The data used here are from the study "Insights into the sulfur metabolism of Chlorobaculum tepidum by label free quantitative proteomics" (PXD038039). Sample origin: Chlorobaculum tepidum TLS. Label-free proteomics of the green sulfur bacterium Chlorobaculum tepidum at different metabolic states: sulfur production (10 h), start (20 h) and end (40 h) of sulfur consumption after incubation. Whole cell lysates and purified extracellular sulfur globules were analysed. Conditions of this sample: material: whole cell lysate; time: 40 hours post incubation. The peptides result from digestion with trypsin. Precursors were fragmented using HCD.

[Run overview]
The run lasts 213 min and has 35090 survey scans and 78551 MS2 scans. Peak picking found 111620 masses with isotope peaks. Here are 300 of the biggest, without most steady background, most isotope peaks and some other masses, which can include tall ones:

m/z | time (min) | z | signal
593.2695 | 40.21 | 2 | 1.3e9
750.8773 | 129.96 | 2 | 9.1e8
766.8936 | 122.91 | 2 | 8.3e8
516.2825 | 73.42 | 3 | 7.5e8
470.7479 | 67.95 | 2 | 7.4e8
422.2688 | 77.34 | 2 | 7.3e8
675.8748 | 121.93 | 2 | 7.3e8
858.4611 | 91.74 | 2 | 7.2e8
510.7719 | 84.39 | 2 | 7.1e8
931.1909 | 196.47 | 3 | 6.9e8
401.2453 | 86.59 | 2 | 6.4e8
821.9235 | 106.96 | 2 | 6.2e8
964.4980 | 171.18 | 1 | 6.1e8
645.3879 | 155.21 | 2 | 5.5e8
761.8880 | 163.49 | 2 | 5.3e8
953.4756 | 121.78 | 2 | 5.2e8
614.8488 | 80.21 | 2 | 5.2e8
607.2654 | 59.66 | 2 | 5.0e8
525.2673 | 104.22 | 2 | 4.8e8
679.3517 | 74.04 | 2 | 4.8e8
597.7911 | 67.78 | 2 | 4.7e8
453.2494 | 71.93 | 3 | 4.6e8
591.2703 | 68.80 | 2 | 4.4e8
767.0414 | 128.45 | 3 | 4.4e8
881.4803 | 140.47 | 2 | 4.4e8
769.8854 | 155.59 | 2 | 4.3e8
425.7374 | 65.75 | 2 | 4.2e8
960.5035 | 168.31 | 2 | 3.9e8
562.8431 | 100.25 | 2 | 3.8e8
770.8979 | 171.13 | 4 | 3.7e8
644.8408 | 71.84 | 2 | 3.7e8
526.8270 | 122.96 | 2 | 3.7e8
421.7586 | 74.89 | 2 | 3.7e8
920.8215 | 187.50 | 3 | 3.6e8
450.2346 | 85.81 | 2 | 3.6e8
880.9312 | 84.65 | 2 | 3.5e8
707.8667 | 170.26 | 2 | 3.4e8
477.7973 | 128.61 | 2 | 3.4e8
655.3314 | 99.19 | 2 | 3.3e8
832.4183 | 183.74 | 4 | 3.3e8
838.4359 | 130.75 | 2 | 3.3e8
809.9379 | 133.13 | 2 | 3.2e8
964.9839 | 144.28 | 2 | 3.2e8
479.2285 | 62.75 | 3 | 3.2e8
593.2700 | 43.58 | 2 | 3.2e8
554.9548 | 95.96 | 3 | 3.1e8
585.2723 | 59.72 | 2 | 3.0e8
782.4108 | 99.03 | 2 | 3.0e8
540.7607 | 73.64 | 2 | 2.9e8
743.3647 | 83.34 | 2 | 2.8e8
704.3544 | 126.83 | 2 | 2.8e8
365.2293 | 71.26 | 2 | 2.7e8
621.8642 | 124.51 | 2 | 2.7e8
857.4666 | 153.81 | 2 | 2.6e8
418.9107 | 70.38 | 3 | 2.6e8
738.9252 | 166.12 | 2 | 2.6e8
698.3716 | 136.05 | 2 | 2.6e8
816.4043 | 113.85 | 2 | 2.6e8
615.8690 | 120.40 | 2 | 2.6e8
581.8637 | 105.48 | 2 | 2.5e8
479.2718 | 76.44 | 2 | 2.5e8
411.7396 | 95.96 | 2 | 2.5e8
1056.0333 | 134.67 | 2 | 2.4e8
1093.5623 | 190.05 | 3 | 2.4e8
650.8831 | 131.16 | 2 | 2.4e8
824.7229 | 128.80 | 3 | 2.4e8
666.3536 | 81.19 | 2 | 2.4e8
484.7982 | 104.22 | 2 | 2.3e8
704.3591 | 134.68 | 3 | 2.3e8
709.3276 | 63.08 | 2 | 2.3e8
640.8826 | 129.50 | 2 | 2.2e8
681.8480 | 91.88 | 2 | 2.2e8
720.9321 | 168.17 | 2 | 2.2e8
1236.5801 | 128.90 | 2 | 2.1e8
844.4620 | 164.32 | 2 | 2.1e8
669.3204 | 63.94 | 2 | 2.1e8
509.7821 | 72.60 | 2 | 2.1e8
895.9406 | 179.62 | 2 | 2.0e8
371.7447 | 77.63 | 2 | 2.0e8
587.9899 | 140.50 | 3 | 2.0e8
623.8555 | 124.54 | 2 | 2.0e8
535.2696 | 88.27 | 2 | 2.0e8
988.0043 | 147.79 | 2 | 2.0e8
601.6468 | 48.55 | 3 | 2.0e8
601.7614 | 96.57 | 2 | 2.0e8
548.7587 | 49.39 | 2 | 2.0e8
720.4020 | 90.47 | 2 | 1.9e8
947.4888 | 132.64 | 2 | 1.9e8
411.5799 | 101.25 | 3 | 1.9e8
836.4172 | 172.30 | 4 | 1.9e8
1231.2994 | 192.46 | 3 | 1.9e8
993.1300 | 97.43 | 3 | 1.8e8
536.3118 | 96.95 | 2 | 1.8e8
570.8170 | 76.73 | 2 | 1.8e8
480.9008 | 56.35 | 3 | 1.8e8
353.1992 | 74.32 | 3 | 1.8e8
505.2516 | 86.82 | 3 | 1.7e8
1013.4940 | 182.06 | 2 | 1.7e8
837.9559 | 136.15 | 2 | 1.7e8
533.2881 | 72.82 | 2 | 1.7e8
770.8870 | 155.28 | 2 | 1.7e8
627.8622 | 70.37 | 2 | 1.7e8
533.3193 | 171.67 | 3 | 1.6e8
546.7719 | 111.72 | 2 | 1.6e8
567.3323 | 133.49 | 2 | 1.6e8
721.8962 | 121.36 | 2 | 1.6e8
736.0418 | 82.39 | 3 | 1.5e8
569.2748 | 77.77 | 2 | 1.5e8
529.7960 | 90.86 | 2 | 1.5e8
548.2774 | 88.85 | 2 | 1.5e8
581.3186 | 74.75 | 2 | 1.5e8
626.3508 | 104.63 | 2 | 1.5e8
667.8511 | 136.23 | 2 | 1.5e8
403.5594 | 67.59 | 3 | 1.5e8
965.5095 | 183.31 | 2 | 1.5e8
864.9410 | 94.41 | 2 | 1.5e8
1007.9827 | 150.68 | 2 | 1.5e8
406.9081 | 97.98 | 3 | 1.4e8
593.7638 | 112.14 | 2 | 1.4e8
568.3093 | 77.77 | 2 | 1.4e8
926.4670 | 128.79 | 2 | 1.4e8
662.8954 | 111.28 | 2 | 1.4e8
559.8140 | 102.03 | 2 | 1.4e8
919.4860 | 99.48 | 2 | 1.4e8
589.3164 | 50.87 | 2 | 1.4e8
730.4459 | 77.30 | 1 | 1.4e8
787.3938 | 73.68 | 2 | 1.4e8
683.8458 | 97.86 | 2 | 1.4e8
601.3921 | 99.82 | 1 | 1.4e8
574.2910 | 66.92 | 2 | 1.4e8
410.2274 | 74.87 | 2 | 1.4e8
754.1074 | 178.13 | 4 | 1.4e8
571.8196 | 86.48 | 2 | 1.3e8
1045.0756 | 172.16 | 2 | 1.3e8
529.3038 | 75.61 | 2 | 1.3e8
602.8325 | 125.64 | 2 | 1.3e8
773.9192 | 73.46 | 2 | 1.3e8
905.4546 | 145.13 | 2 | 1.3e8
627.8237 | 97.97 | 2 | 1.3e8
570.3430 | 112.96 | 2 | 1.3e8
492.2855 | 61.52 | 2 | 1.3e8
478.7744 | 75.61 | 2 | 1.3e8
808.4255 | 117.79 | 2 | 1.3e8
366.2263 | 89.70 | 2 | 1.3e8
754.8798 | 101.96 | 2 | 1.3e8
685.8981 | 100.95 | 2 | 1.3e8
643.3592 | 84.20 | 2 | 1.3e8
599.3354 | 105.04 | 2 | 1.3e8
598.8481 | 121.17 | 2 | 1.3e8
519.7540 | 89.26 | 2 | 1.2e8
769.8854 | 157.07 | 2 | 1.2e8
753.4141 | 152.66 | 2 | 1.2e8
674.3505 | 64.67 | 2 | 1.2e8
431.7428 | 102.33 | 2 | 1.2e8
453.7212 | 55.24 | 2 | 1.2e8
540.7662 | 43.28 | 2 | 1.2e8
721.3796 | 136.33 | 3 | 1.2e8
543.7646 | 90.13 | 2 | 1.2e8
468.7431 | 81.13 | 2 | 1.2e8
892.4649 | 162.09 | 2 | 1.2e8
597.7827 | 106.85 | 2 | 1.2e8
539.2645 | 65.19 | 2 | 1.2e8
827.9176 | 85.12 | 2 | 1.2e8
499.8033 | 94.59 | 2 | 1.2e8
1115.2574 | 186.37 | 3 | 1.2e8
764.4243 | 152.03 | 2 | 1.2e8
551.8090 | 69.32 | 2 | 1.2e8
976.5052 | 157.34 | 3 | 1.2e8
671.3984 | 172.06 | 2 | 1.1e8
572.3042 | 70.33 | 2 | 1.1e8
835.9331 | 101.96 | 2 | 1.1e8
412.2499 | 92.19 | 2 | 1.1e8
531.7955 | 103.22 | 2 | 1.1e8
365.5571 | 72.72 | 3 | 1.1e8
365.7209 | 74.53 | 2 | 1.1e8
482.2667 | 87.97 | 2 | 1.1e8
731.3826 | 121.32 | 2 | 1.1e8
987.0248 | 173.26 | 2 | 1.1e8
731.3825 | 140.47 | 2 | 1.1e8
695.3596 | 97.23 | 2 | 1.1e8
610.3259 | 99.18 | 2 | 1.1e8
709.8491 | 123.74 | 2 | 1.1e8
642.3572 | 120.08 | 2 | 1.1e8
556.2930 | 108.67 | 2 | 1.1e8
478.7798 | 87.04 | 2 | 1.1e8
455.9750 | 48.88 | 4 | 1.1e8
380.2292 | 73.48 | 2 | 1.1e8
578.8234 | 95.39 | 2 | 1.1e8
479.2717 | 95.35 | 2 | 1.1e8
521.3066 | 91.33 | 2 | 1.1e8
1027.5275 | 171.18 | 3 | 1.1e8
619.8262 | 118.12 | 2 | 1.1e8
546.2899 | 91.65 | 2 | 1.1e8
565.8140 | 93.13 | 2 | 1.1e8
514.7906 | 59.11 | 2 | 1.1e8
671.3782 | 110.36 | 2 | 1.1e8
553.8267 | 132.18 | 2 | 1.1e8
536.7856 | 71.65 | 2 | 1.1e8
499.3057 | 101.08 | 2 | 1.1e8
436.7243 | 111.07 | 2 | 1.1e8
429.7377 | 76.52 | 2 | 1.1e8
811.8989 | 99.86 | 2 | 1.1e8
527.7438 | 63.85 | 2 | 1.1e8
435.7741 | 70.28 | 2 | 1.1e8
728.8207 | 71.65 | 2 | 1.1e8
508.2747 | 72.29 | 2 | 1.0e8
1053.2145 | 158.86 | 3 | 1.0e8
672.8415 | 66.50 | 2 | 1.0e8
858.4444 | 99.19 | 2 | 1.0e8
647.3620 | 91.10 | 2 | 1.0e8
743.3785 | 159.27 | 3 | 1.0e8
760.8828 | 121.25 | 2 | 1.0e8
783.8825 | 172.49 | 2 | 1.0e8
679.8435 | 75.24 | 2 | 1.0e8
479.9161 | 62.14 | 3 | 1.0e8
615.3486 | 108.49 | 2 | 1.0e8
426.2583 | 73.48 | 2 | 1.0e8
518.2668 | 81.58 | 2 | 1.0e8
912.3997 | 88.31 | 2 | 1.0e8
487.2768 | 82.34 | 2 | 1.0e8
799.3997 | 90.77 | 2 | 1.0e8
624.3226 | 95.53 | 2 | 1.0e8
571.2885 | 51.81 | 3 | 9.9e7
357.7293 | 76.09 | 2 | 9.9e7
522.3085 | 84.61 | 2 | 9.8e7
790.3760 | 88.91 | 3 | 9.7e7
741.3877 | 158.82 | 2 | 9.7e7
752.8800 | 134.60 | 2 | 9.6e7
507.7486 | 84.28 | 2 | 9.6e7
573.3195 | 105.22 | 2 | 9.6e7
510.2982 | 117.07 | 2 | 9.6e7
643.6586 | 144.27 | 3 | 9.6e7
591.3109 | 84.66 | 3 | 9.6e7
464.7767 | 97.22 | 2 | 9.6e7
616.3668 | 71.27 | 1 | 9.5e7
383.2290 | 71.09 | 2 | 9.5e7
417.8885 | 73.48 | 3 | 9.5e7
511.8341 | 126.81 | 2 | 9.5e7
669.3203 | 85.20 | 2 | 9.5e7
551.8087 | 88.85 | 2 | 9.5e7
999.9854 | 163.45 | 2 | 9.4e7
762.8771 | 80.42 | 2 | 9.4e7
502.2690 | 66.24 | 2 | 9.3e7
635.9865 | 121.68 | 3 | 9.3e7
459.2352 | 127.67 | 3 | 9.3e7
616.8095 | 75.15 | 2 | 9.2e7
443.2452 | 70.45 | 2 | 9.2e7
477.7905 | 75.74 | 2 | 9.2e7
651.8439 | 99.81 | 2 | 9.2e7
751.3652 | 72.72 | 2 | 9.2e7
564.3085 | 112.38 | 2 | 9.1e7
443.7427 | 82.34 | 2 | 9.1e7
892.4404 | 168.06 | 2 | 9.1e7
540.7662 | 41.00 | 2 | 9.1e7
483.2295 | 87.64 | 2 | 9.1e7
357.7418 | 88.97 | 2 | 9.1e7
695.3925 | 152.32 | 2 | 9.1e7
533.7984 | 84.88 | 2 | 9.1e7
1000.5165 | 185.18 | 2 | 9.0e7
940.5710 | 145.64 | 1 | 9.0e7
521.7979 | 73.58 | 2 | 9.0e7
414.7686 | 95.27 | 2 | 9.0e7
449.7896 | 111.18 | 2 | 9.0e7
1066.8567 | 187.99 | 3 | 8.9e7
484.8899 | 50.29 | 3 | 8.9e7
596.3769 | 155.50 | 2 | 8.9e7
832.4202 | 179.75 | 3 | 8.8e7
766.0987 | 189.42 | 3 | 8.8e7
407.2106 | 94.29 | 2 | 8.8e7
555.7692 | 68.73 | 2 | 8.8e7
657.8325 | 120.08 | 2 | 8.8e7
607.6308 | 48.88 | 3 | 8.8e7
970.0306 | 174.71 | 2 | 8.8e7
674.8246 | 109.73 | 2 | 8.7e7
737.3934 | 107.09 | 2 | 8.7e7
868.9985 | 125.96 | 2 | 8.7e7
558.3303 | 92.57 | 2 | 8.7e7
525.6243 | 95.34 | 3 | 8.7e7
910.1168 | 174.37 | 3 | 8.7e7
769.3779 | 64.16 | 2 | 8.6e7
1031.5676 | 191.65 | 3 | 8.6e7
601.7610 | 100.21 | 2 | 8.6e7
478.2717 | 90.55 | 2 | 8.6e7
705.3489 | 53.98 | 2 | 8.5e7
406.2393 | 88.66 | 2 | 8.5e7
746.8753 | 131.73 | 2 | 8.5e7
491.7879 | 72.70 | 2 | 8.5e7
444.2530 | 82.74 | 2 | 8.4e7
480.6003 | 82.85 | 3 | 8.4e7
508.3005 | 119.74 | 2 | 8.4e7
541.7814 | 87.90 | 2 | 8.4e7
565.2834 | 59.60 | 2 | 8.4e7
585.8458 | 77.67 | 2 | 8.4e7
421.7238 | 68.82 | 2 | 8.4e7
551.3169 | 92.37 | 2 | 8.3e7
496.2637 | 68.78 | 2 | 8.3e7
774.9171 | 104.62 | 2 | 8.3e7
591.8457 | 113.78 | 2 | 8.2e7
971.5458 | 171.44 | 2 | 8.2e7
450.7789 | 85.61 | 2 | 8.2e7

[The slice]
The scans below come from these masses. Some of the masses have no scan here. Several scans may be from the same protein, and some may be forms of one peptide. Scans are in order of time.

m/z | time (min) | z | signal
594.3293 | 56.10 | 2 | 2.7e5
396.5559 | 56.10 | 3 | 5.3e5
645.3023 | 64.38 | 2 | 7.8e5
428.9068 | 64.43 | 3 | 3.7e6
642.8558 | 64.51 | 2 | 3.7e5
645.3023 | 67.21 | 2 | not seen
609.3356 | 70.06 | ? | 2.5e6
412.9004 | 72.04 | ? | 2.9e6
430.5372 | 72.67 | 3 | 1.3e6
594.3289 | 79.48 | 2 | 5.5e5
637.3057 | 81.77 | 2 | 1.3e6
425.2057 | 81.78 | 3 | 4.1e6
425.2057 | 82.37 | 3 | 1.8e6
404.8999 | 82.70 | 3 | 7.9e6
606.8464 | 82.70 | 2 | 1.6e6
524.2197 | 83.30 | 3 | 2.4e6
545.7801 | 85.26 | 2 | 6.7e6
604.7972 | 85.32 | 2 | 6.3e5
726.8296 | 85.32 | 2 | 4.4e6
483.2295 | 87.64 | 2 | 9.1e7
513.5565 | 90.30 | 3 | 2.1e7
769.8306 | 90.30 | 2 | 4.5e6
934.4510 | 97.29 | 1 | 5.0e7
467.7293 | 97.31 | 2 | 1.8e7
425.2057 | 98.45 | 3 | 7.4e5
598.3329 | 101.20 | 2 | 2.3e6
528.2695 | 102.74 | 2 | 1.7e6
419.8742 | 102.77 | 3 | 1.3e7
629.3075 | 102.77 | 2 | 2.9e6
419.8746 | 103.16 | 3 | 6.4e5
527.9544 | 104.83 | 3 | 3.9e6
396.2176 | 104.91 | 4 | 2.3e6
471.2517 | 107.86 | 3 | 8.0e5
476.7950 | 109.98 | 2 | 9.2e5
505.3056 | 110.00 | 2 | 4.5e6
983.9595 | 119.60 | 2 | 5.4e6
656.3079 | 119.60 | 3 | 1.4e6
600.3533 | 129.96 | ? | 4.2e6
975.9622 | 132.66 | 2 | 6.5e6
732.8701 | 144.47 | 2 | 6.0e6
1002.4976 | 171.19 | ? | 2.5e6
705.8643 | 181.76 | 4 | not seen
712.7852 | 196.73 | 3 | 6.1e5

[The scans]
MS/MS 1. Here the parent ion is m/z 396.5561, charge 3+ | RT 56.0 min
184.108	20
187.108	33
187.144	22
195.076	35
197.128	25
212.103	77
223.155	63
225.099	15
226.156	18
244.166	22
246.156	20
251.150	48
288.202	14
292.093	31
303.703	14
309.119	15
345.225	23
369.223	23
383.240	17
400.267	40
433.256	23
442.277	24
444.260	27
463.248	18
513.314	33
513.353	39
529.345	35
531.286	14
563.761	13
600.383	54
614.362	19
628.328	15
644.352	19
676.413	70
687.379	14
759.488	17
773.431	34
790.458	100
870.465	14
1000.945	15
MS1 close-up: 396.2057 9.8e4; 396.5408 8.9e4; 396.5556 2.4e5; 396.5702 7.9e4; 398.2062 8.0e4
Putative IDs:
#1 SVNPNYIRPK (confident)
Annotation: 790.458 is y(6), 676.413 is y(5), 400.267 is y(3), 513.353 is y(4), 773.431 is y(6)-NH3, 187.108 is b(2), 444.260 is y(7)++, 433.256 is internal YIR, 244.166 is y(2), 644.352 is internal PNYIR, 226.156 is y(2)-H2O, 383.240 is y(3)-NH3

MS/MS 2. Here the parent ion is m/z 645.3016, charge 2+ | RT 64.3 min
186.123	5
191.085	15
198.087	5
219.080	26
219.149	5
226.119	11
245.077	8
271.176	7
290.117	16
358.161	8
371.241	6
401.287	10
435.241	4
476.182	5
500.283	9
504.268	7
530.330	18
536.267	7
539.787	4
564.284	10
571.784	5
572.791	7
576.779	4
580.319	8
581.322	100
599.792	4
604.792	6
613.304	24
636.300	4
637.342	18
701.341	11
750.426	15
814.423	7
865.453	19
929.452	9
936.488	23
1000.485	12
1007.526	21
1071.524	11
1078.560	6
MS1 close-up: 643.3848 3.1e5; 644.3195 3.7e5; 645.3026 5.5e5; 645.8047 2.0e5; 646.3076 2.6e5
Putative IDs:
#1 M(+15.99)AAADLHELM(+15.99)R (confident)
Annotation: 219.080 is b(2), 613.304 is p-CH4SO++, 936.488 is y(8)-CH4SO, 1007.526 is y(9)-CH4SO, 865.453 is y(7)-CH4SO, 637.342 is y(5)-CH4SO, 290.117 is b(3), 750.426 is y(6)-CH4SO, 191.085 is a(2), 1000.485 is y(8), 1071.524 is y(9), 701.341 is y(5), 226.119 is b(3)-CH4SO, 564.284 is y(4), 500.283 is y(4)-CH4SO, 929.452 is y(7), 814.423 is y(6), 504.268 is y(9)-CH4SO++, 536.267 is y(9)++, 1078.560 is y(10)-CH4SO, 371.241 is y(3)-CH4SO, 476.182 is b(5), 571.784 is y(10)++, 539.787 is y(10)-CH4SO++, 435.241 is y(3), 636.300 is p-H2O++

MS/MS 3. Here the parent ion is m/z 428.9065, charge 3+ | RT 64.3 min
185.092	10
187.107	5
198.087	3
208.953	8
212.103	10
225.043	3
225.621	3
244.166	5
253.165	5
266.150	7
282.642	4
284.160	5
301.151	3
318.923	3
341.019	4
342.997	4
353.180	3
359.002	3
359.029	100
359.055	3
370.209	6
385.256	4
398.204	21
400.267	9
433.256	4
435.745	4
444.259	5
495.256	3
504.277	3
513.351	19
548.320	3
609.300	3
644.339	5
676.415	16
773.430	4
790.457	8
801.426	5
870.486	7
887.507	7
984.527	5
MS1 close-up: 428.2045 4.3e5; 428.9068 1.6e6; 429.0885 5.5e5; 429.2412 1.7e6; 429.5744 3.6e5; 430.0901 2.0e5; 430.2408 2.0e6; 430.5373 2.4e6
Compared with scan 1, the neutral mass is about 97.05 Da heavier. Shared peaks include scan 1's y(2), y(3), y(4), y(5), y(6) and y(7)++. Shifted by that mass: that scan's b(2) to 284.160 (b(3) here).
Putative IDs:
#1 PSVNPNYIRPK (confident)
Annotation: 398.204 is b(4), 513.351 is y(4), 676.415 is y(5), 185.092 is b(2), 212.103 is internal NP, 400.267 is y(3), 790.457 is y(6), 887.507 is y(7), 870.486 is y(7)-NH3, 266.150 is b(3)-H2O, 370.209 is a(4), 187.107 is internal SV, 444.259 is y(7)++, 284.160 is b(3), 244.166 is y(2), 984.527 is y(8)-NH3, 435.745 is y(7)-NH3++, 773.430 is y(6)-NH3, 433.256 is internal YIR, 495.256 is b(5), 301.151 is internal SVN, 609.300 is b(6)

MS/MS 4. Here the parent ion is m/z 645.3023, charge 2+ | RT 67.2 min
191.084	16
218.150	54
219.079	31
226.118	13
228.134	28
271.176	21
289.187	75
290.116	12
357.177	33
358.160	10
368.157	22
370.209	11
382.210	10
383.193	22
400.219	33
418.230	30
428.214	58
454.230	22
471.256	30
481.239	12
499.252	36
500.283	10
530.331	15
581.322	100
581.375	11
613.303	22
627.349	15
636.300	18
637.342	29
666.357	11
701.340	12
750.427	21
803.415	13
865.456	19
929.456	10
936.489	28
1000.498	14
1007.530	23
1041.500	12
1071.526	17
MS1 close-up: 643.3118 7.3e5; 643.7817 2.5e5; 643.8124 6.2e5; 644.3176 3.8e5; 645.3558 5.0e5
The same precursor as scan 2, but 3 min later. Recurring here: that scan's b(2), b(3), y(5), y(7), y(8) and y(9).
Putative IDs:
#1 M(+15.99)AAADLHELM(+15.99)R (fairly confident)
Annotation: 219.079 is b(2), 637.342 is y(5)-CH4SO, 936.489 is y(8)-CH4SO, 1007.530 is y(9)-CH4SO, 613.303 is p-CH4SO++, 750.427 is y(6)-CH4SO, 865.456 is y(7)-CH4SO, 636.300 is p-H2O++, 1071.526 is y(9), 191.084 is a(2), 1000.498 is y(8), 226.118 is b(3)-CH4SO, 290.116 is b(3), 701.340 is y(5), 500.283 is y(4)-CH4SO, 929.456 is y(7)

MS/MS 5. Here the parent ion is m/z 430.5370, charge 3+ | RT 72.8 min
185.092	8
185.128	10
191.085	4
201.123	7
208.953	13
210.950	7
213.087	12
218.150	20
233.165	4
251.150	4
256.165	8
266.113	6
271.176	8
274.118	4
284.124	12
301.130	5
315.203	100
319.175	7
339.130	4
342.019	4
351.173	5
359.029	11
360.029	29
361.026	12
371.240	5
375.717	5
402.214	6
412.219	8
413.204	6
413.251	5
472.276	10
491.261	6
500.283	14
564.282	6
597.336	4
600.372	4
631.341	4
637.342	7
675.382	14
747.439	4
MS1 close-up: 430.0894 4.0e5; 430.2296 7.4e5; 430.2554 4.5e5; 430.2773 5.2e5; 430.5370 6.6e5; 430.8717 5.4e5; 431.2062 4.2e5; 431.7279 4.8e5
Putative IDs:
#1 M(+15.99)AAADLHELM(+15.99)R (tentative)
Annotation: 500.283 is y(4)-CH4SO, 319.175 is y(5)-CH4SO++, 637.342 is y(5)-CH4SO, 564.282 is y(4), 351.173 is y(5)++, 371.240 is y(3)-CH4SO, 191.085 is a(2)

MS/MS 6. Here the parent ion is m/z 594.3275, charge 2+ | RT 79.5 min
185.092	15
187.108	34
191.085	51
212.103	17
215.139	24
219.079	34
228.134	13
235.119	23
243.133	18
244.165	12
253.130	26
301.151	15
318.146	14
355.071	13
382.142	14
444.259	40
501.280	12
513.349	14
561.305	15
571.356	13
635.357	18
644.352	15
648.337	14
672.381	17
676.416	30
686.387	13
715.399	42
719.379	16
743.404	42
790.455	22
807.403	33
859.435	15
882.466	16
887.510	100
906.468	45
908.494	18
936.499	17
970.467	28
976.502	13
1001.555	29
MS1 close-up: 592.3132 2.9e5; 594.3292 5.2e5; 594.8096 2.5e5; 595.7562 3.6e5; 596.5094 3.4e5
Same neutral mass as scan 1, at another charge, but 23 min later. Shared peaks include scan 1's b(2), y(2), y(4), y(5), y(6) and y(7)++.
Putative IDs:
#1 SVNPNYIRPK (confident)
Annotation: 887.510 is y(7), 444.259 is y(7)++, 187.108 is b(2), 676.416 is y(5), 1001.555 is y(8), 790.455 is y(6), 301.151 is b(3), 644.352 is internal PNYIR, 513.349 is y(4), 501.280 is y(8)++, 244.165 is y(2)

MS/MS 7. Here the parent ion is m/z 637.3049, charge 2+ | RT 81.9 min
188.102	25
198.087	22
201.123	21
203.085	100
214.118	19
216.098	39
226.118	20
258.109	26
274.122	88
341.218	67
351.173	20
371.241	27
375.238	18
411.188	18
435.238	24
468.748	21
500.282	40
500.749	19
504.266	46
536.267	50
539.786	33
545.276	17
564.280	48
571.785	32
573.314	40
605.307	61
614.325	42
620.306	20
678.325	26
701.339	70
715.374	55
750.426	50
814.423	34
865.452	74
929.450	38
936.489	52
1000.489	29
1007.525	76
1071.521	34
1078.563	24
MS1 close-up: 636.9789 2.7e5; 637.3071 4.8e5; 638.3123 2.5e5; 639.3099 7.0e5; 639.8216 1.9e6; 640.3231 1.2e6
Relative to scan 2, this peptide measures about 15.99 Da lighter. Recurring here: that scan's y(4), y(5), y(6), y(7), y(8), y(9), y(9)++ and y(10)++. Shifted by that mass: scan 2's b(2) to 203.085, b(3) to 274.122.
Putative IDs:
#1 MAAADLHELM(+15.99)R (confident)
Annotation: 203.085 is b(2), 274.122 is b(3), 1007.525 is y(9)-CH4SO, 865.452 is y(7)-CH4SO, 701.339 is y(5), 605.307 is p-CH4SO++, 936.489 is y(8)-CH4SO, 750.426 is y(6)-CH4SO, 536.267 is y(9)++, 564.280 is y(4), 504.266 is y(9)-CH4SO++, 500.282 is y(4)-CH4SO, 929.450 is y(7), 814.423 is y(6), 1071.521 is y(9), 539.786 is y(10)-CH4SO++, 571.785 is y(10)++, 1000.489 is y(8), 371.241 is y(3)-CH4SO, 258.109 is internal AAD, 1078.563 is y(10)-CH4SO, 435.238 is y(3), 468.748 is y(8)-CH4SO++, 351.173 is y(5)++, 500.749 is y(8)++, 214.118 is internal AAA, 411.188 is b(8)-H2O++

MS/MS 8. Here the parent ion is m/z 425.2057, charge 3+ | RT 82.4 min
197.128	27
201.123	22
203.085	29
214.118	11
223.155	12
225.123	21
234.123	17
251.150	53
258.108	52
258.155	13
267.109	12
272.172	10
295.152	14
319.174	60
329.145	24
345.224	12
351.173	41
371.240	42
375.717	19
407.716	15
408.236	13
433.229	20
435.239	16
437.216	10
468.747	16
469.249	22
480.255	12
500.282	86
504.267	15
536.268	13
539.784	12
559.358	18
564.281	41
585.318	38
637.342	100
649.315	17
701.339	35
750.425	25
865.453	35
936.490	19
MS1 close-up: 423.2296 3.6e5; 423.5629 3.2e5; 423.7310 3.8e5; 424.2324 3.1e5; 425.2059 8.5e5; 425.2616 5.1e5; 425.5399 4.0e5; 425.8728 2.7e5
The same neutral mass as scan 7, in a different charge state. Shared peaks include that scan's b(2), y(3), y(4), y(5), y(5)++ and y(9)++.
Putative IDs:
#1 MAAADLHELM(+15.99)R (confident)
Annotation: 637.342 is y(5)-CH4SO, 500.282 is y(4)-CH4SO, 319.174 is y(5)-CH4SO++, 371.240 is y(3)-CH4SO, 564.281 is y(4), 351.173 is y(5)++, 865.453 is y(7)-CH4SO, 701.339 is y(5), 203.085 is b(2), 750.425 is y(6)-CH4SO, 936.490 is y(8)-CH4SO, 375.717 is y(6)-CH4SO++, 435.239 is y(3), 407.716 is y(6)++, 504.267 is y(9)-CH4SO++, 258.155 is y(2)-CH4SO, 536.268 is y(9)++

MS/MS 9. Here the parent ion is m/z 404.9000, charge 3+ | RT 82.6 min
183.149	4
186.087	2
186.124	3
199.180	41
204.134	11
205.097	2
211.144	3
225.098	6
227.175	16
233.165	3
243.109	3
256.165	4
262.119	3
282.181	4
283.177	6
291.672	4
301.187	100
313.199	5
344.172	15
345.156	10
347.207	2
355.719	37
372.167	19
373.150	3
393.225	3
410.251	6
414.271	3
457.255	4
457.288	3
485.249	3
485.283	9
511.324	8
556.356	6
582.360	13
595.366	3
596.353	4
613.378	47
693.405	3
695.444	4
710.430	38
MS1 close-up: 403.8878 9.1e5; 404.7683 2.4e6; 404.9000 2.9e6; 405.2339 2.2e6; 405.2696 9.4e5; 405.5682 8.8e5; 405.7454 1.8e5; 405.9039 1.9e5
Putative IDs:
#1 QGGFIPGVRPGK (confident)
Annotation: 301.187 is y(3), 613.378 is y(6), 710.430 is y(7), 355.719 is y(7)++, 372.167 is b(4)-H2O, 204.134 is y(2), 410.251 is internal PGVR, 283.177 is y(3)-H2O, 225.098 is b(3)-H2O, 556.356 is y(5), 313.199 is internal GVR, 183.149 is internal IP-CO, 596.353 is y(6)-NH3, 262.119 is internal GGF, 373.150 is b(4)-NH3, 485.249 is b(5)-H2O, 186.124 is y(2)-H2O, 211.144 is internal IP, 693.405 is y(7)-NH3, 243.109 is b(3), 457.288 is y(4), 186.087 is b(2), 347.207 is y(7)-NH3++, 205.097 is internal GF

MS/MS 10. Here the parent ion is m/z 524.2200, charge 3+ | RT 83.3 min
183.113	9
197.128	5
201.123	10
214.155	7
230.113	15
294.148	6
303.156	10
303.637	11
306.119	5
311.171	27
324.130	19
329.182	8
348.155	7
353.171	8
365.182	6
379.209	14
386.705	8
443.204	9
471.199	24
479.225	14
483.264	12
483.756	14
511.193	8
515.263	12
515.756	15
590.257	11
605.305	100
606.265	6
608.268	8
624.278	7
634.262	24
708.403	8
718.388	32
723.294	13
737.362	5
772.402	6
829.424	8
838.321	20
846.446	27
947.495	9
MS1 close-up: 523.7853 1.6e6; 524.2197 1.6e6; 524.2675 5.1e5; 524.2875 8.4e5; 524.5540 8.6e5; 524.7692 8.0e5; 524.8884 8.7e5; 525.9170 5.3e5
Putative IDs:
#1 ADHFYVDDENW(+31.99)K (fairly confident)
Annotation: 471.199 is b(4), 634.262 is b(5), 838.321 is y(6), 324.130 is b(3), 479.225 is y(3), 723.294 is y(5), 590.257 is y(4)-H2O, 443.204 is a(4), 608.268 is y(4), 348.155 is y(2)-NH3, 365.182 is y(2), 606.265 is a(5), 306.119 is b(3)-H2O

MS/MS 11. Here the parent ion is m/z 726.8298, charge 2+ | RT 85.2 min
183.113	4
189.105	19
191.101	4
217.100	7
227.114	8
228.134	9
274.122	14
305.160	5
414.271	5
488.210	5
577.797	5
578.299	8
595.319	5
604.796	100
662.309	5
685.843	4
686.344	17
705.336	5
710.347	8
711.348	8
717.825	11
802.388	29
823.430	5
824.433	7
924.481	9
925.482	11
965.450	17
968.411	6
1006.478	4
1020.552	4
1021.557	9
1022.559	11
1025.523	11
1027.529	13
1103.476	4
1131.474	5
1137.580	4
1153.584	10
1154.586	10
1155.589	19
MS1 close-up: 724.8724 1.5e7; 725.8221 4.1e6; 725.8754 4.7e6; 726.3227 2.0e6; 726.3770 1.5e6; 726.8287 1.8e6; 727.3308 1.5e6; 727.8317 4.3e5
Putative IDs:
#1 EDSRYPGYYFR (confident)
Annotation: 604.796 is y(9)++, 802.388 is y(6), 965.450 is y(7), 717.825 is p-H2O++, 968.411 is b(8), 705.336 is y(5), 662.309 is y(10)++, 1131.474 is b(9), 488.210 is b(4), 305.160 is y(2)-NH3, 1103.476 is a(9)

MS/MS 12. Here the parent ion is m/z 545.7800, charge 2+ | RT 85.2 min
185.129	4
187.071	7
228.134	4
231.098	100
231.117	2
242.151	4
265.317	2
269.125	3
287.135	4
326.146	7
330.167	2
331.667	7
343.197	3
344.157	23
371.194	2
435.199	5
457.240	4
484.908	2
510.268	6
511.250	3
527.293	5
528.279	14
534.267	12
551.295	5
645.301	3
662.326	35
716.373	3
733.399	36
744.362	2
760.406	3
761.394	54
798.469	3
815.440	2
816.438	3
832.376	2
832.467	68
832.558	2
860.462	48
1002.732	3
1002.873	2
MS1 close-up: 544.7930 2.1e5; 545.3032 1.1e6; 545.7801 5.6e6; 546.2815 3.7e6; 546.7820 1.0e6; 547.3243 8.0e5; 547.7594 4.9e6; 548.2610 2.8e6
Putative IDs:
#1 RDYVQVVPD (confident)
Annotation: 231.098 is y(2), 832.467 is a(7), 761.394 is b(6), 860.462 is b(7), 733.399 is a(6), 662.326 is b(5), 534.267 is b(4), 331.667 is b(5)++, 435.199 is b(3), 228.134 is internal VQ, 645.301 is b(5)-NH3, 744.362 is b(6)-NH3, 330.167 is y(3)

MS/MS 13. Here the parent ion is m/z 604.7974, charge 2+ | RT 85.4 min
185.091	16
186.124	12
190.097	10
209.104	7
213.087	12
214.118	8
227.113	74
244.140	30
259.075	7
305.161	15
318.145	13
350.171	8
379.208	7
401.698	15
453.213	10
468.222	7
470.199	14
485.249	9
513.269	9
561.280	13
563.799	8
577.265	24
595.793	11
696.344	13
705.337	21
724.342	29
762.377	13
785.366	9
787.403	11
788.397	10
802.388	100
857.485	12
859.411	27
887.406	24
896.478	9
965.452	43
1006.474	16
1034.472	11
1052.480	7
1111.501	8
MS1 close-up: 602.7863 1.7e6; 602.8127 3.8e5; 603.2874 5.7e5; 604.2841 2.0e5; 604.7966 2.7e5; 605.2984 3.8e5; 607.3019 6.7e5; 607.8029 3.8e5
Relative to scan 11, the neutral mass is about 244.06 Da lighter. The two peak together, so the shorter may have broken off the longer in the ion source. The peaks in common include that scan's y(5), y(6) and y(7). Shifted by that mass: scan 11's b(4) to 244.140 (b(2) here), b(8) to 724.342 (b(6) here), b(9) to 887.406 (b(7) here).
Putative IDs:
#1 SRYPGYYFR (confident)
Annotation: 802.388 is y(6), 227.113 is b(2)-NH3, 965.452 is y(7), 244.140 is b(2), 724.342 is b(6), 859.411 is a(7), 887.406 is b(7), 705.337 is y(5), 1006.474 is a(8), 305.161 is y(2)-NH3, 401.698 is y(6)++, 561.280 is b(5), 696.344 is a(6), 318.145 is internal YPG, 1034.472 is b(8), 595.793 is p-H2O++, 785.366 is y(6)-NH3, 485.249 is y(3), 379.208 is a(3), 468.222 is y(3)-NH3

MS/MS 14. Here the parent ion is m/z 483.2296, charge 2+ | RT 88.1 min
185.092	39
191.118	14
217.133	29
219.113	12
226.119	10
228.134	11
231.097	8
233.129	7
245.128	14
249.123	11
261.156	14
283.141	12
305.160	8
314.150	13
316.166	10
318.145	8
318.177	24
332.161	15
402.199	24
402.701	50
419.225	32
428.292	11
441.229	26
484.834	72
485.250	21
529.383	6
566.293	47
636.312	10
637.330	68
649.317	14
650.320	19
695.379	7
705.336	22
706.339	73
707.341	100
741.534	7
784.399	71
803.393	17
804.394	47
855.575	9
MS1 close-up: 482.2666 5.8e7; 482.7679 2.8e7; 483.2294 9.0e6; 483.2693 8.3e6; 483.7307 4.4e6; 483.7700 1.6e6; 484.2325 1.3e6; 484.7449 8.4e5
Against scan 13, this peptide measures about 243.14 Da lighter. The peaks in common include scan 13's y(3) and y(5). Shifted by that mass: scan 13's b(5) to 318.145 (b(3) here).
Putative IDs:
#1 YPGYYFR (fairly confident)
Annotation: 705.336 is y(5), 485.250 is y(3), 318.145 is b(3), 305.160 is y(2)-NH3, 233.129 is a(2)

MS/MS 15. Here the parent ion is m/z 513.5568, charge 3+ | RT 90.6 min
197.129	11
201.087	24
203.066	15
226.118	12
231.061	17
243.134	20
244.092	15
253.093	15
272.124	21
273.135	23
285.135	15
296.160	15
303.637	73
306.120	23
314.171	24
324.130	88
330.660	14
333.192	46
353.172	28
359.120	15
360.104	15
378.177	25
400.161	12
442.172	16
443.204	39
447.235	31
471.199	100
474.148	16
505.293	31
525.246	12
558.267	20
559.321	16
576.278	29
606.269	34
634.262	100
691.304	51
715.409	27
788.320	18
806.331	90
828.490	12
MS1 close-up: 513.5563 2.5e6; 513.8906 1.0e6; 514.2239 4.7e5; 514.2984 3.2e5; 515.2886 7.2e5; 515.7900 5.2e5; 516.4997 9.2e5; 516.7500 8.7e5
Against scan 10, this peptide measures about 31.99 Da lighter. Recurring here: that scan's b(3), b(4) and b(5). Shifted by that mass: scan 10's y(2) to 333.192, y(3) to 447.235, y(4) to 576.278, y(5) to 691.304, y(6) to 806.331.
Putative IDs:
#1 ADHFYVDDENWK (confident)
Annotation: 634.262 is b(5), 471.199 is b(4), 806.331 is y(6), 324.130 is b(3), 691.304 is y(5), 333.192 is y(2), 443.204 is a(4), 606.269 is a(5), 447.235 is y(3), 576.278 is y(4), 306.120 is b(3)-H2O, 558.267 is y(4)-H2O, 788.320 is y(6)-H2O, 231.061 is internal DD, 474.148 is internal DDEN, 285.135 is internal HF, 203.066 is internal DD-CO, 360.104 is internal DDE, 253.093 is internal DH, 359.120 is internal DEN, 244.092 is internal EN, 400.161 is internal DHF

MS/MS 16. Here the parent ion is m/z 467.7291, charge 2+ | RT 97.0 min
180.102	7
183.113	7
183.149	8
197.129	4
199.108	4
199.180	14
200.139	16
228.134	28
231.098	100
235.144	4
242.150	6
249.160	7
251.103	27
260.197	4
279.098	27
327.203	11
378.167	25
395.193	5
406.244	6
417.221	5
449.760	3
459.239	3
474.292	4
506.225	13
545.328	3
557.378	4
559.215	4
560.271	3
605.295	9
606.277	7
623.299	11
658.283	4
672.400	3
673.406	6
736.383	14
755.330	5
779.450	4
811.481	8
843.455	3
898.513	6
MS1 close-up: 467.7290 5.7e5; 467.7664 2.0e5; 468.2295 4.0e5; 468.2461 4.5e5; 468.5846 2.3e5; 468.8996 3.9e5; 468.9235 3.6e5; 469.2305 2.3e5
Against scan 12, this peptide measures about 156.10 Da lighter. Shared peaks include that scan's y(2). Moved by the same mass: scan 12's b(3) to 279.098 (b(2) here), b(4) to 378.167 (b(3) here), b(5) to 506.225 (b(4) here), b(6) to 605.295 (b(5) here).
Putative IDs:
#1 DYVQVVPD (confident)
Annotation: 231.098 is y(2), 228.134 is internal VQ, 251.103 is a(2), 279.098 is b(2), 378.167 is b(3), 200.139 is internal VQ-CO, 506.225 is b(4), 327.203 is internal VQV, 605.295 is b(5), 197.129 is internal VP

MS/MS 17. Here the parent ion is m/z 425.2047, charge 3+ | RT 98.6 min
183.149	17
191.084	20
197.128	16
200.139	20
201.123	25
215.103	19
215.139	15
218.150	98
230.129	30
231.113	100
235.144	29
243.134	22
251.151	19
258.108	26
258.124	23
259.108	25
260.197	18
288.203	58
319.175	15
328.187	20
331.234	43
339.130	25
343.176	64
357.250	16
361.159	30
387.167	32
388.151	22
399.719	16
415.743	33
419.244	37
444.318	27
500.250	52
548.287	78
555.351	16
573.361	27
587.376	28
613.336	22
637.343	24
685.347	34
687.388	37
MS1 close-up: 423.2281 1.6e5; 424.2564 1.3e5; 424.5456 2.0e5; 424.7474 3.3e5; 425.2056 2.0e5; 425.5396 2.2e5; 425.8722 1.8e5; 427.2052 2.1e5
Against scan 2, this peptide measures about 16.00 Da lighter. Moved by the same mass: that scan's y(3) to 419.244, y(4) to 548.287, y(5) to 685.347.
Putative IDs:
#1 M(+15.99)AAADLHELMR (confident)
Annotation: 548.287 is y(4), 343.176 is y(5)++, 419.244 is y(3), 685.347 is y(5), 258.108 is internal AAD, 191.084 is a(2), 399.719 is y(6)++

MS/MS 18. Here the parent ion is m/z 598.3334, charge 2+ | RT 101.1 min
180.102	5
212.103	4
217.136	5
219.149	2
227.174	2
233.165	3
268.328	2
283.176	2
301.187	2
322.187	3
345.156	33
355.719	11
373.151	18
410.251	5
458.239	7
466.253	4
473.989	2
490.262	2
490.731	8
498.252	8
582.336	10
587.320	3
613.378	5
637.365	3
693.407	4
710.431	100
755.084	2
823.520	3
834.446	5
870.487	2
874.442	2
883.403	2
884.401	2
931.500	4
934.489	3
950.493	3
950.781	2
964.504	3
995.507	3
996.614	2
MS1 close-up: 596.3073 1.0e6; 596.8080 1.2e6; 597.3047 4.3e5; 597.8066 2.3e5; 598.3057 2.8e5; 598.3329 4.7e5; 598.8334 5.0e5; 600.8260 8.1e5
Relative to scan 9, this peptide measures about 17.03 Da lighter. The peaks in common include that scan's y(3), y(6), y(7) and y(7)++.
Putative IDs:
#1 (-17.03)-QGGFIPGVRPGK (fairly confident)
Annotation: 710.431 is y(7), 345.156 is a(4), 373.151 is b(4), 355.719 is y(7)++, 410.251 is internal PGVR, 613.378 is y(6), 693.407 is y(7)-NH3, 823.520 is y(8), 283.176 is y(3)-H2O, 301.187 is y(3)

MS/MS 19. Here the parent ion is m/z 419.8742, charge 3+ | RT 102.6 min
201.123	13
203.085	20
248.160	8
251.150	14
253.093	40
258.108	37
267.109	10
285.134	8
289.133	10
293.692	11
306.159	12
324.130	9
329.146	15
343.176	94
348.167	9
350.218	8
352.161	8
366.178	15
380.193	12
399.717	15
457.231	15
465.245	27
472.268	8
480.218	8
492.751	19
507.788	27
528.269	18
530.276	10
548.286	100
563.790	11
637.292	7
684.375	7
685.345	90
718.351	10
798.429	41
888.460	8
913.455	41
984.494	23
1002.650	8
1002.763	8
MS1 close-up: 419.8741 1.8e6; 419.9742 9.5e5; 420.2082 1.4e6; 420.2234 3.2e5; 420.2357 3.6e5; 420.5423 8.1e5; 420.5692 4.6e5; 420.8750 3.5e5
Compared with scan 17, this peptide measures about 15.99 Da lighter. Shared peaks include that scan's y(4), y(5), y(5)++ and y(6)++.
Putative IDs:
#1 MAAADLHELMR (confident)
Annotation: 548.286 is y(4), 343.176 is y(5)++, 685.345 is y(5), 798.429 is y(6), 913.455 is y(7), 258.108 is internal AAD, 984.494 is y(8), 203.085 is b(2), 492.751 is y(8)++, 528.269 is y(9)++, 457.231 is y(7)++, 329.146 is internal AAAD, 399.717 is y(6)++, 366.178 is internal DLH, 251.150 is internal LH, 380.193 is internal LHE, 306.159 is y(2), 563.790 is y(10)++, 289.133 is y(2)-NH3, 267.109 is internal HE, 530.276 is y(4)-H2O
Looks chimeric with: LVHDINPGLADHFTK [z=4] - 248.160 is y(2), 350.218 is b(3), 465.245 is b(4), 718.351 is y(6), 888.460 is y(8)

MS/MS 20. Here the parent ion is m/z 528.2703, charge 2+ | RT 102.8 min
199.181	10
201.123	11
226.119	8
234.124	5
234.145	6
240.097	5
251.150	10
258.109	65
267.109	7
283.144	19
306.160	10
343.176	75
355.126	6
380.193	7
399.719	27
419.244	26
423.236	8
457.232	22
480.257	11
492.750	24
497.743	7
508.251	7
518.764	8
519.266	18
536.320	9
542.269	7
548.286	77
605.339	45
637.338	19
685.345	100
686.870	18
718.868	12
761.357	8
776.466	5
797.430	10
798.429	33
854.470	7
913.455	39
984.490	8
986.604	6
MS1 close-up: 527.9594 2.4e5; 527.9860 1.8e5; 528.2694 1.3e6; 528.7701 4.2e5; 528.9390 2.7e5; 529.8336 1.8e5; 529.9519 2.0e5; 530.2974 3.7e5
Against scan 19, the neutral mass is about 202.07 Da lighter. The two peak together, so the shorter may have broken off the longer in the ion source. Shared peaks include that scan's y(5), y(5)++, y(6), y(6)++, y(7), y(7)++, y(8) and y(8)++.
Putative IDs:
#1 AADLHELMR (confident)
Annotation: 685.345 is y(5), 548.286 is y(4), 343.176 is y(5)++, 258.109 is b(3), 913.455 is y(7), 798.429 is y(6), 399.719 is y(6)++, 419.244 is y(3), 492.750 is y(8)++, 457.232 is y(7)++, 519.266 is p-H2O++, 480.257 is a(5), 306.160 is y(2), 251.150 is internal LH, 984.490 is y(8), 508.251 is b(5), 267.109 is internal HE, 380.193 is internal LHE, 240.097 is b(3)-H2O

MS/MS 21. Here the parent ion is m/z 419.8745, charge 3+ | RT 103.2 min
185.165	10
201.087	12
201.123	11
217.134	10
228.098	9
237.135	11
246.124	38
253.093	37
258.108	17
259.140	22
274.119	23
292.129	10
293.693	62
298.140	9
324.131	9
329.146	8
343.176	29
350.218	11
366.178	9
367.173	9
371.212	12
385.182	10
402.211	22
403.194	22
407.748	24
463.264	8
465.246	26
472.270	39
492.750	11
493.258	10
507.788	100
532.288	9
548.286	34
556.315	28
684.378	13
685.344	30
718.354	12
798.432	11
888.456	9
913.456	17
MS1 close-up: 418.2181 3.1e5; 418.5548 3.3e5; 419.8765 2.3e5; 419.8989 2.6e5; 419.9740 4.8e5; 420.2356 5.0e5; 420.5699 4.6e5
The same precursor as scan 19. Shared peaks include scan 19's y(4), y(5), y(5)++, y(6), y(7) and y(8)++.
Putative IDs:
#1 MAAADLHELMR (confident)
Annotation: 246.124 is a(3), 548.286 is y(4), 685.344 is y(5), 343.176 is y(5)++, 274.119 is b(3), 258.108 is internal AAD, 913.456 is y(7), 492.750 is y(8)++, 798.432 is y(6), 366.178 is internal DLH, 329.146 is internal AAAD

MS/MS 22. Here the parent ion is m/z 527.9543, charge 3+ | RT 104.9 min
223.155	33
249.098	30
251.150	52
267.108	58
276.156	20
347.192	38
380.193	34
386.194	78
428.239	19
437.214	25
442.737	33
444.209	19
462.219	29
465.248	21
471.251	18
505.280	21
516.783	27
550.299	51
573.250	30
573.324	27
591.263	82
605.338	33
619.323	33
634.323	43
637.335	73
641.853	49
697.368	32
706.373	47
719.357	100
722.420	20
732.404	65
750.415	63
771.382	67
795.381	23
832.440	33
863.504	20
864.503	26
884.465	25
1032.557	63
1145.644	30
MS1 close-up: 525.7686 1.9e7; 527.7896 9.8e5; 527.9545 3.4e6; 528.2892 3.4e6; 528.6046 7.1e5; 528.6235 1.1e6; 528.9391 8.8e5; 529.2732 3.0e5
Putative IDs:
#1 GLEHLSLLKEDAEK (confident)
Annotation: 719.357 is y(6), 591.263 is y(5), 637.335 is b(6), 732.404 is b(7)-H2O, 1032.557 is y(9), 750.415 is b(7), 267.108 is internal EH, 251.150 is internal HL, 550.299 is b(5), 641.853 is y(11)++, 706.373 is y(12)++, 347.192 is y(3), 380.193 is internal LEH, 832.440 is y(7), 223.155 is internal HL-CO, 619.323 is b(6)-H2O, 697.368 is y(12)-H2O++, 1145.644 is y(10), 573.250 is y(5)-H2O, 249.098 is internal EH-H2O, 462.219 is y(4), 573.324 is y(10)++, 516.783 is y(9)++, 437.214 is b(4), 276.156 is y(2), 863.504 is b(8), 722.420 is a(7), 444.209 is y(4)-H2O, 428.239 is y(11)+++, 471.251 is y(12)+++

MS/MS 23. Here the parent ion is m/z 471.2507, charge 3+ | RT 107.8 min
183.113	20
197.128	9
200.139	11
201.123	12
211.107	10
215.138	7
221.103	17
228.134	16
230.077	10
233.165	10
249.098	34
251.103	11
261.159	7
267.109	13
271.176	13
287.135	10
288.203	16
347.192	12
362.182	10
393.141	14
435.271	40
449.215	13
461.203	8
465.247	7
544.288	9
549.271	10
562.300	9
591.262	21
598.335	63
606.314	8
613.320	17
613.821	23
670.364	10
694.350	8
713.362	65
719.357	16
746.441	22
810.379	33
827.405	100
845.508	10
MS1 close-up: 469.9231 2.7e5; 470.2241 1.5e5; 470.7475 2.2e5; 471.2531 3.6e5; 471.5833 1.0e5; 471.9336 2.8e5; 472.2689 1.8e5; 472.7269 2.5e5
Against scan 22, this peptide measures about 170.11 Da lighter. The peaks in common include that scan's y(3), y(5) and y(6). Moved by the same mass: scan 22's b(4) to 267.109 (b(2) here).
Putative IDs:
#1 EHLSLLKEDAEK (fairly confident)
Annotation: 249.098 is b(2)-H2O, 591.262 is y(5), 719.357 is y(6), 267.109 is b(2), 449.215 is b(4)-H2O, 347.192 is y(3), 287.135 is y(5)-H2O++, 362.182 is b(3)-H2O, 562.300 is b(5)-H2O, 465.247 is p-H2O+++

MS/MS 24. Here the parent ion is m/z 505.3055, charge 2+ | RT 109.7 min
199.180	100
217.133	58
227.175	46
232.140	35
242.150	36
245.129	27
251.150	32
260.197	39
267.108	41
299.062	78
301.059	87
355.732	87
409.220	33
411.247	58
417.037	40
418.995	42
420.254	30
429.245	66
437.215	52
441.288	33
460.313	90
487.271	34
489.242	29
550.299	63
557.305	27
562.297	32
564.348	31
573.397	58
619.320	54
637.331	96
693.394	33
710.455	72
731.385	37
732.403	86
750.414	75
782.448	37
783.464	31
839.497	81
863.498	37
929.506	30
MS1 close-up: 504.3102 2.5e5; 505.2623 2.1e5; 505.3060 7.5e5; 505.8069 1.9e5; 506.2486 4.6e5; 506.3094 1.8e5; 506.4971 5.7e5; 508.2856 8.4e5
Compared with scan 22, this peptide measures about 572.24 Da lighter. Shared peaks include scan 22's b(4), b(5), b(6), b(7) and b(8). Shifted by that mass, divided by the ion's charge: scan 22's y(7) to 260.197 (y(2) here), y(9) to 460.313 (y(4) here), y(10) to 573.397 (y(5) here), y(11)++ to 355.732 (y(6)++ here), y(12)++ to 420.254 (y(7)++ here).
Putative IDs:
#1 GLEHLSLLK (confident)
Annotation: 199.180 is internal LL-CO, 637.331 is b(6), 460.313 is y(4), 355.732 is y(6)++, 732.403 is b(7)-H2O, 839.497 is y(7), 750.414 is b(7), 710.455 is y(6), 550.299 is b(5), 573.397 is y(5), 411.247 is y(7)-H2O++, 619.320 is b(6)-H2O, 437.215 is b(4), 227.175 is internal LL, 267.108 is internal EH, 260.197 is y(2), 863.498 is b(8), 409.220 is a(4), 251.150 is internal HL, 420.254 is y(7)++

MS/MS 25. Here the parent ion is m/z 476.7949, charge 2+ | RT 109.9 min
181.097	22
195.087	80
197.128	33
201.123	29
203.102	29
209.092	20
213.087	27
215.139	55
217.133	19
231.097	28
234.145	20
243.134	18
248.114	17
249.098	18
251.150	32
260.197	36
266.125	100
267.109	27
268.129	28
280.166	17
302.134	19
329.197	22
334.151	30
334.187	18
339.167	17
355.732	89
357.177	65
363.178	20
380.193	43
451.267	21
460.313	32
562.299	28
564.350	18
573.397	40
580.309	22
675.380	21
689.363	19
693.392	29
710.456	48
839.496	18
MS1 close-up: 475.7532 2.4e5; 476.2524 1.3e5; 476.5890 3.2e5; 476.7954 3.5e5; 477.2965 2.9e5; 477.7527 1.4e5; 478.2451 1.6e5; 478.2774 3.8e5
Against scan 24, this peptide measures about 57.02 Da lighter. The two peak together, so the shorter may have broken off the longer in the ion source. Shared peaks include scan 24's y(2), y(4), y(5), y(6), y(6)++ and y(7). Shifted by that mass: scan 24's b(4) to 380.193 (b(3) here), b(6) to 580.309 (b(5) here), b(7) to 693.392 (b(6) here).
Putative IDs:
#1 LEHLSLLK (confident)
Annotation: 355.732 is y(6)++, 215.139 is a(2), 710.456 is y(6), 380.193 is b(3), 573.397 is y(5), 260.197 is y(2), 460.313 is y(4), 693.392 is b(6), 562.299 is b(5)-H2O, 580.309 is b(5), 675.380 is b(6)-H2O, 451.267 is internal HLSL, 243.134 is b(2), 839.496 is y(7)

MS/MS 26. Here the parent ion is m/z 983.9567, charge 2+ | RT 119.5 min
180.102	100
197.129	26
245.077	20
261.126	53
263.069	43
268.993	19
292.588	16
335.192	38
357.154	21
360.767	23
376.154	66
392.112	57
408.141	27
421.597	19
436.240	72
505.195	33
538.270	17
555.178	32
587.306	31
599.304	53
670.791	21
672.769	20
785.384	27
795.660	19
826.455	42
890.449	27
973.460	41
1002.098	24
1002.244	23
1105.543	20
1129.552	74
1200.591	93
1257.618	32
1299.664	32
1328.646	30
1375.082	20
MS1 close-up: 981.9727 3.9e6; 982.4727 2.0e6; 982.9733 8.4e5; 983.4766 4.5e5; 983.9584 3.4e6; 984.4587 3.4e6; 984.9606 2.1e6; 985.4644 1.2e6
Putative IDs:
#1 IM(+15.99)DEYVAGVSTWYTTSK (confident)
Annotation: 1200.591 is y(11), 1129.552 is y(10), 436.240 is y(4), 376.154 is b(3), 392.112 is internal M(+15.99)DE, 261.126 is b(2), 599.304 is y(5), 263.069 is internal M(+15.99)D, 973.460 is y(8), 335.192 is y(3), 505.195 is b(4), 1299.664 is y(12), 555.178 is internal M(+15.99)DEY, 408.141 is internal DEY, 785.384 is y(6), 197.129 is b(2)-CH4SO, 245.077 is internal DE

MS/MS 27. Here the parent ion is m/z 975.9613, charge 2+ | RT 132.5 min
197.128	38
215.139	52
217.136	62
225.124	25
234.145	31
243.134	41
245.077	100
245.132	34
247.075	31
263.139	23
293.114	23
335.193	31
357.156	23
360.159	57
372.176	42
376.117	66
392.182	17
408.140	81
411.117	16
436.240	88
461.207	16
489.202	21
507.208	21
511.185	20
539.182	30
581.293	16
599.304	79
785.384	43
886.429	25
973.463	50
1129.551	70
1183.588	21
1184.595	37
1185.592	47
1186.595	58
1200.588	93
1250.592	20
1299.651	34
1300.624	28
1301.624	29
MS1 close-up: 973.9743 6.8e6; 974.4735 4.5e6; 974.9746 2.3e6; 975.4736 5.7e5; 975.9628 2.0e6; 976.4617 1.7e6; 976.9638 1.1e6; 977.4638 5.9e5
Relative to scan 26, this peptide measures about 15.99 Da lighter. The peaks in common include that scan's y(3), y(4), y(5), y(6), y(8), y(10), y(11) and y(12). Shifted by that mass: that scan's b(2) to 245.132, b(3) to 360.159, b(4) to 489.202.
Putative IDs:
#1 IMDEYVAGVSTWYTTSK (confident)
Annotation: 245.077 is internal DE, 1200.588 is y(11), 436.240 is y(4), 408.140 is internal DEY, 599.304 is y(5), 1129.551 is y(10), 376.117 is internal MDE, 217.136 is a(2), 360.159 is b(3), 973.463 is y(8), 785.384 is y(6), 245.132 is b(2), 1299.651 is y(12), 247.075 is internal MD, 234.145 is y(2), 335.193 is y(3), 539.182 is internal MDEY, 886.429 is y(7), 263.139 is internal YV, 293.114 is internal EY, 507.208 is internal DEYV, 489.202 is b(4), 392.182 is internal EYV, 461.207 is a(4), 581.293 is y(5)-H2O

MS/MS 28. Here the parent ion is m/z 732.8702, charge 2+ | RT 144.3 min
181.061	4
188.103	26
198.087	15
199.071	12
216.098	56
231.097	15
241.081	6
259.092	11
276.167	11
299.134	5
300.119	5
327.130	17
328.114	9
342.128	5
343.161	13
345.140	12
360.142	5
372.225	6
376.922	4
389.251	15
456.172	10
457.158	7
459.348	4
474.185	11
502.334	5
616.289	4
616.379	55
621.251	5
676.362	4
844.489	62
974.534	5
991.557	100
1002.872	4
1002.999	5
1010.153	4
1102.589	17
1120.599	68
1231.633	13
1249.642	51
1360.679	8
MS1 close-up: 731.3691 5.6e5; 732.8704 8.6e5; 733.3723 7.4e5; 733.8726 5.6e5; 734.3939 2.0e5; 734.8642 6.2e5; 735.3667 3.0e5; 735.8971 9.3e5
Putative IDs:
#1 NTEEFIDNILTR (confident)
Annotation: 991.557 is y(8), 1120.599 is y(9), 844.489 is y(7), 216.098 is b(2), 616.379 is y(5), 1249.642 is y(10), 188.103 is a(2), 327.130 is b(3)-H2O, 1102.589 is y(9)-H2O, 389.251 is y(3), 198.087 is b(2)-H2O, 231.097 is internal TE, 343.161 is internal IDN, 1231.633 is y(10)-H2O, 345.140 is b(3), 199.071 is b(2)-NH3, 276.167 is y(2), 474.185 is b(4), 259.092 is internal EE, 456.172 is b(4)-H2O, 328.114 is b(3)-NH3, 457.158 is b(4)-NH3, 241.081 is internal EE-H2O, 372.225 is y(3)-NH3, 974.534 is y(8)-NH3, 621.251 is b(5), 502.334 is y(4), 360.142 is internal TEE, 342.128 is internal TEE-H2O

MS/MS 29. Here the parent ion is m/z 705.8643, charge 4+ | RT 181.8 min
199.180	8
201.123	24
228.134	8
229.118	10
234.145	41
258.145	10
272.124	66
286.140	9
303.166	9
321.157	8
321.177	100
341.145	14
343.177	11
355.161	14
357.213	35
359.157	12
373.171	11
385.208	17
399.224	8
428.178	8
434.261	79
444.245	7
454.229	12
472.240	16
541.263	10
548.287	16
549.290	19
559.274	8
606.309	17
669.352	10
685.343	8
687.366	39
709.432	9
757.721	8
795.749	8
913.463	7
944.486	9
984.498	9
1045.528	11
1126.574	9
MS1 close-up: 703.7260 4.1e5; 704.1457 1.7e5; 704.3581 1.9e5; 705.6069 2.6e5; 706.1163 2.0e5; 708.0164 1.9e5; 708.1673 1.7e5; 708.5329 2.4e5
Against scan 21, this peptide measures about 1562.83 Da heavier. Recurring here: that scan's y(4), y(5), y(5)++ and y(7).
Putative IDs:
#1 GLEHLSLLKEDAEKMAAADLHELMR (fairly confident)
Annotation: 548.287 is y(4), 343.177 is y(5)++, 229.118 is y(5)+++, 1126.574 is y(10), 984.498 is y(8), 685.343 is y(5), 757.721 is y(20)+++, 913.463 is y(7)

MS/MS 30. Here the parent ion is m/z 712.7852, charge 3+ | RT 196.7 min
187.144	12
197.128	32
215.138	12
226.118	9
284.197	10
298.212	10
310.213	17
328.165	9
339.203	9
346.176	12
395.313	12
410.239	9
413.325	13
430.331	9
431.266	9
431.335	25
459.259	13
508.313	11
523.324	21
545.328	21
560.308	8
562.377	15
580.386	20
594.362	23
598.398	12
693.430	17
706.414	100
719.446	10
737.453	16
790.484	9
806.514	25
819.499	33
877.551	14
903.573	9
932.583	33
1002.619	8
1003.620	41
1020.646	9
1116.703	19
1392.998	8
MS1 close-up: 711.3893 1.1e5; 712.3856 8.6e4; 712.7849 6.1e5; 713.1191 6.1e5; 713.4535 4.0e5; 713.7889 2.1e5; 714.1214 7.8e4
Putative IDs:
#1 ITLPGAIALAVIAILPTFLTK (fairly confident)
Annotation: 706.414 is y(6), 1003.620 is y(9), 819.499 is y(7), 932.583 is y(8), 197.128 is b(2)-H2O, 523.324 is internal PGAIAL, 1116.703 is y(10), 310.213 is b(3)-H2O, 737.453 is b(8), 459.259 is internal LPTF, 187.144 is a(2), 346.176 is internal PTF, 215.138 is b(2), 508.313 is y(4), 298.212 is internal IAL, 719.446 is b(8)-H2O, 284.197 is internal LAV, 339.203 is internal LPGA, 903.573 is b(10)-H2O, 328.165 is internal PTF-H2O, 226.118 is internal PGA, 1020.646 is b(11), 410.239 is internal PGAIA, 560.308 is internal PTFLT

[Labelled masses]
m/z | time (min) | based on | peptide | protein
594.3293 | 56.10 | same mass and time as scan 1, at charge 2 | SVNPNYIRPK | apsA
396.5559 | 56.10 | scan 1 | SVNPNYIRPK | apsA
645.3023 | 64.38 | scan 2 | M(+15.99)AAADLHELM(+15.99)R | apsA
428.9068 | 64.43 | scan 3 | PSVNPNYIRPK | apsA
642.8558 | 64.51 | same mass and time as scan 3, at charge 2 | PSVNPNYIRPK | apsA
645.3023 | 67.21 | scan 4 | M(+15.99)AAADLHELM(+15.99)R | apsA
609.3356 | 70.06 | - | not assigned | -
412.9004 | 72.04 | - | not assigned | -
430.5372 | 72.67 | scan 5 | M(+15.99)AAADLHELM(+15.99)R (uncertain) | apsA, if the peptide is right
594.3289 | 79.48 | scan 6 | SVNPNYIRPK | apsA
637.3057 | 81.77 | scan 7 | MAAADLHELM(+15.99)R | apsA
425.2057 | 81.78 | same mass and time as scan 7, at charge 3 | MAAADLHELM(+15.99)R | apsA
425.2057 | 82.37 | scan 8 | MAAADLHELM(+15.99)R | apsA
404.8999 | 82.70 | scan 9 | QGGFIPGVRPGK | secY
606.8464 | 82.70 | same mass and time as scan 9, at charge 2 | QGGFIPGVRPGK | secY
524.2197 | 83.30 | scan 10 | ADHFYVDDENW(+31.99)K | apsA
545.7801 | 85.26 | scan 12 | RDYVQVVPD | apsA
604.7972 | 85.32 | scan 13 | SRYPGYYFR | apsA
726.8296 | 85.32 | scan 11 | EDSRYPGYYFR | apsA
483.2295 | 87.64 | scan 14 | YPGYYFR | apsA
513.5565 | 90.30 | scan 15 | ADHFYVDDENWK | apsA
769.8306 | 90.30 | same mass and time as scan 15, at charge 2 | ADHFYVDDENWK | apsA
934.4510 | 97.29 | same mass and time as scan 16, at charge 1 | DYVQVVPD | apsA
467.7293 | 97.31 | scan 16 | DYVQVVPD | apsA
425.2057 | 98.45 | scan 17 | M(+15.99)AAADLHELMR | apsA
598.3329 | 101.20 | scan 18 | (-17.03)-QGGFIPGVRPGK | secY
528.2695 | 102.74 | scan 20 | AADLHELMR | apsA
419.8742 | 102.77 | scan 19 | MAAADLHELMR | apsA
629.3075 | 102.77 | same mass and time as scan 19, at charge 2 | MAAADLHELMR | apsA
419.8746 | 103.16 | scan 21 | MAAADLHELMR | apsA
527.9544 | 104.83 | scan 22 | GLEHLSLLKEDAEK | apsA
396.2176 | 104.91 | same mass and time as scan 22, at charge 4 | GLEHLSLLKEDAEK | apsA
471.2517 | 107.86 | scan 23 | EHLSLLKEDAEK | apsA
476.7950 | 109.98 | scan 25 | LEHLSLLK | apsA
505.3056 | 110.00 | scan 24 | GLEHLSLLK | apsA
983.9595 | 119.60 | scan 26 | IM(+15.99)DEYVAGVSTWYTTSK | apsA
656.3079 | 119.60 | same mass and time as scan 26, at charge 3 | IM(+15.99)DEYVAGVSTWYTTSK | apsA
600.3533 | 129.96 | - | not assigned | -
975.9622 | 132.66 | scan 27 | IMDEYVAGVSTWYTTSK | apsA
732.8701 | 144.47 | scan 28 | NTEEFIDNILTR | secY
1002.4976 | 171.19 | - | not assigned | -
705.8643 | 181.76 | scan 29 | GLEHLSLLKEDAEKMAAADLHELMR | apsA
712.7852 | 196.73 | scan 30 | ITLPGAIALAVIAILPTFLTK | secY

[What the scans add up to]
- Scans 1, 2, 3, 4, 6, 7, 8, 10, 11, 12, 13, 14, 15, 16, 17, 19, 20, 21, 22, 23, 24, 25, 26, 27 and 29: 16 peptides of Adenylylsulfate reductase, alpha subunit (apsA, Q8KE27). These scans cover residues 522-532, 541-557, 563-587, 609-631 and 650-658 of its 658 residues. Scan 5 may belong here too.
- Scans 9, 18, 28 and 30: 3 peptides of Protein translocase subunit SecY (secY, Q8KAJ1). These scans cover residues 344-388 of its 441 residues.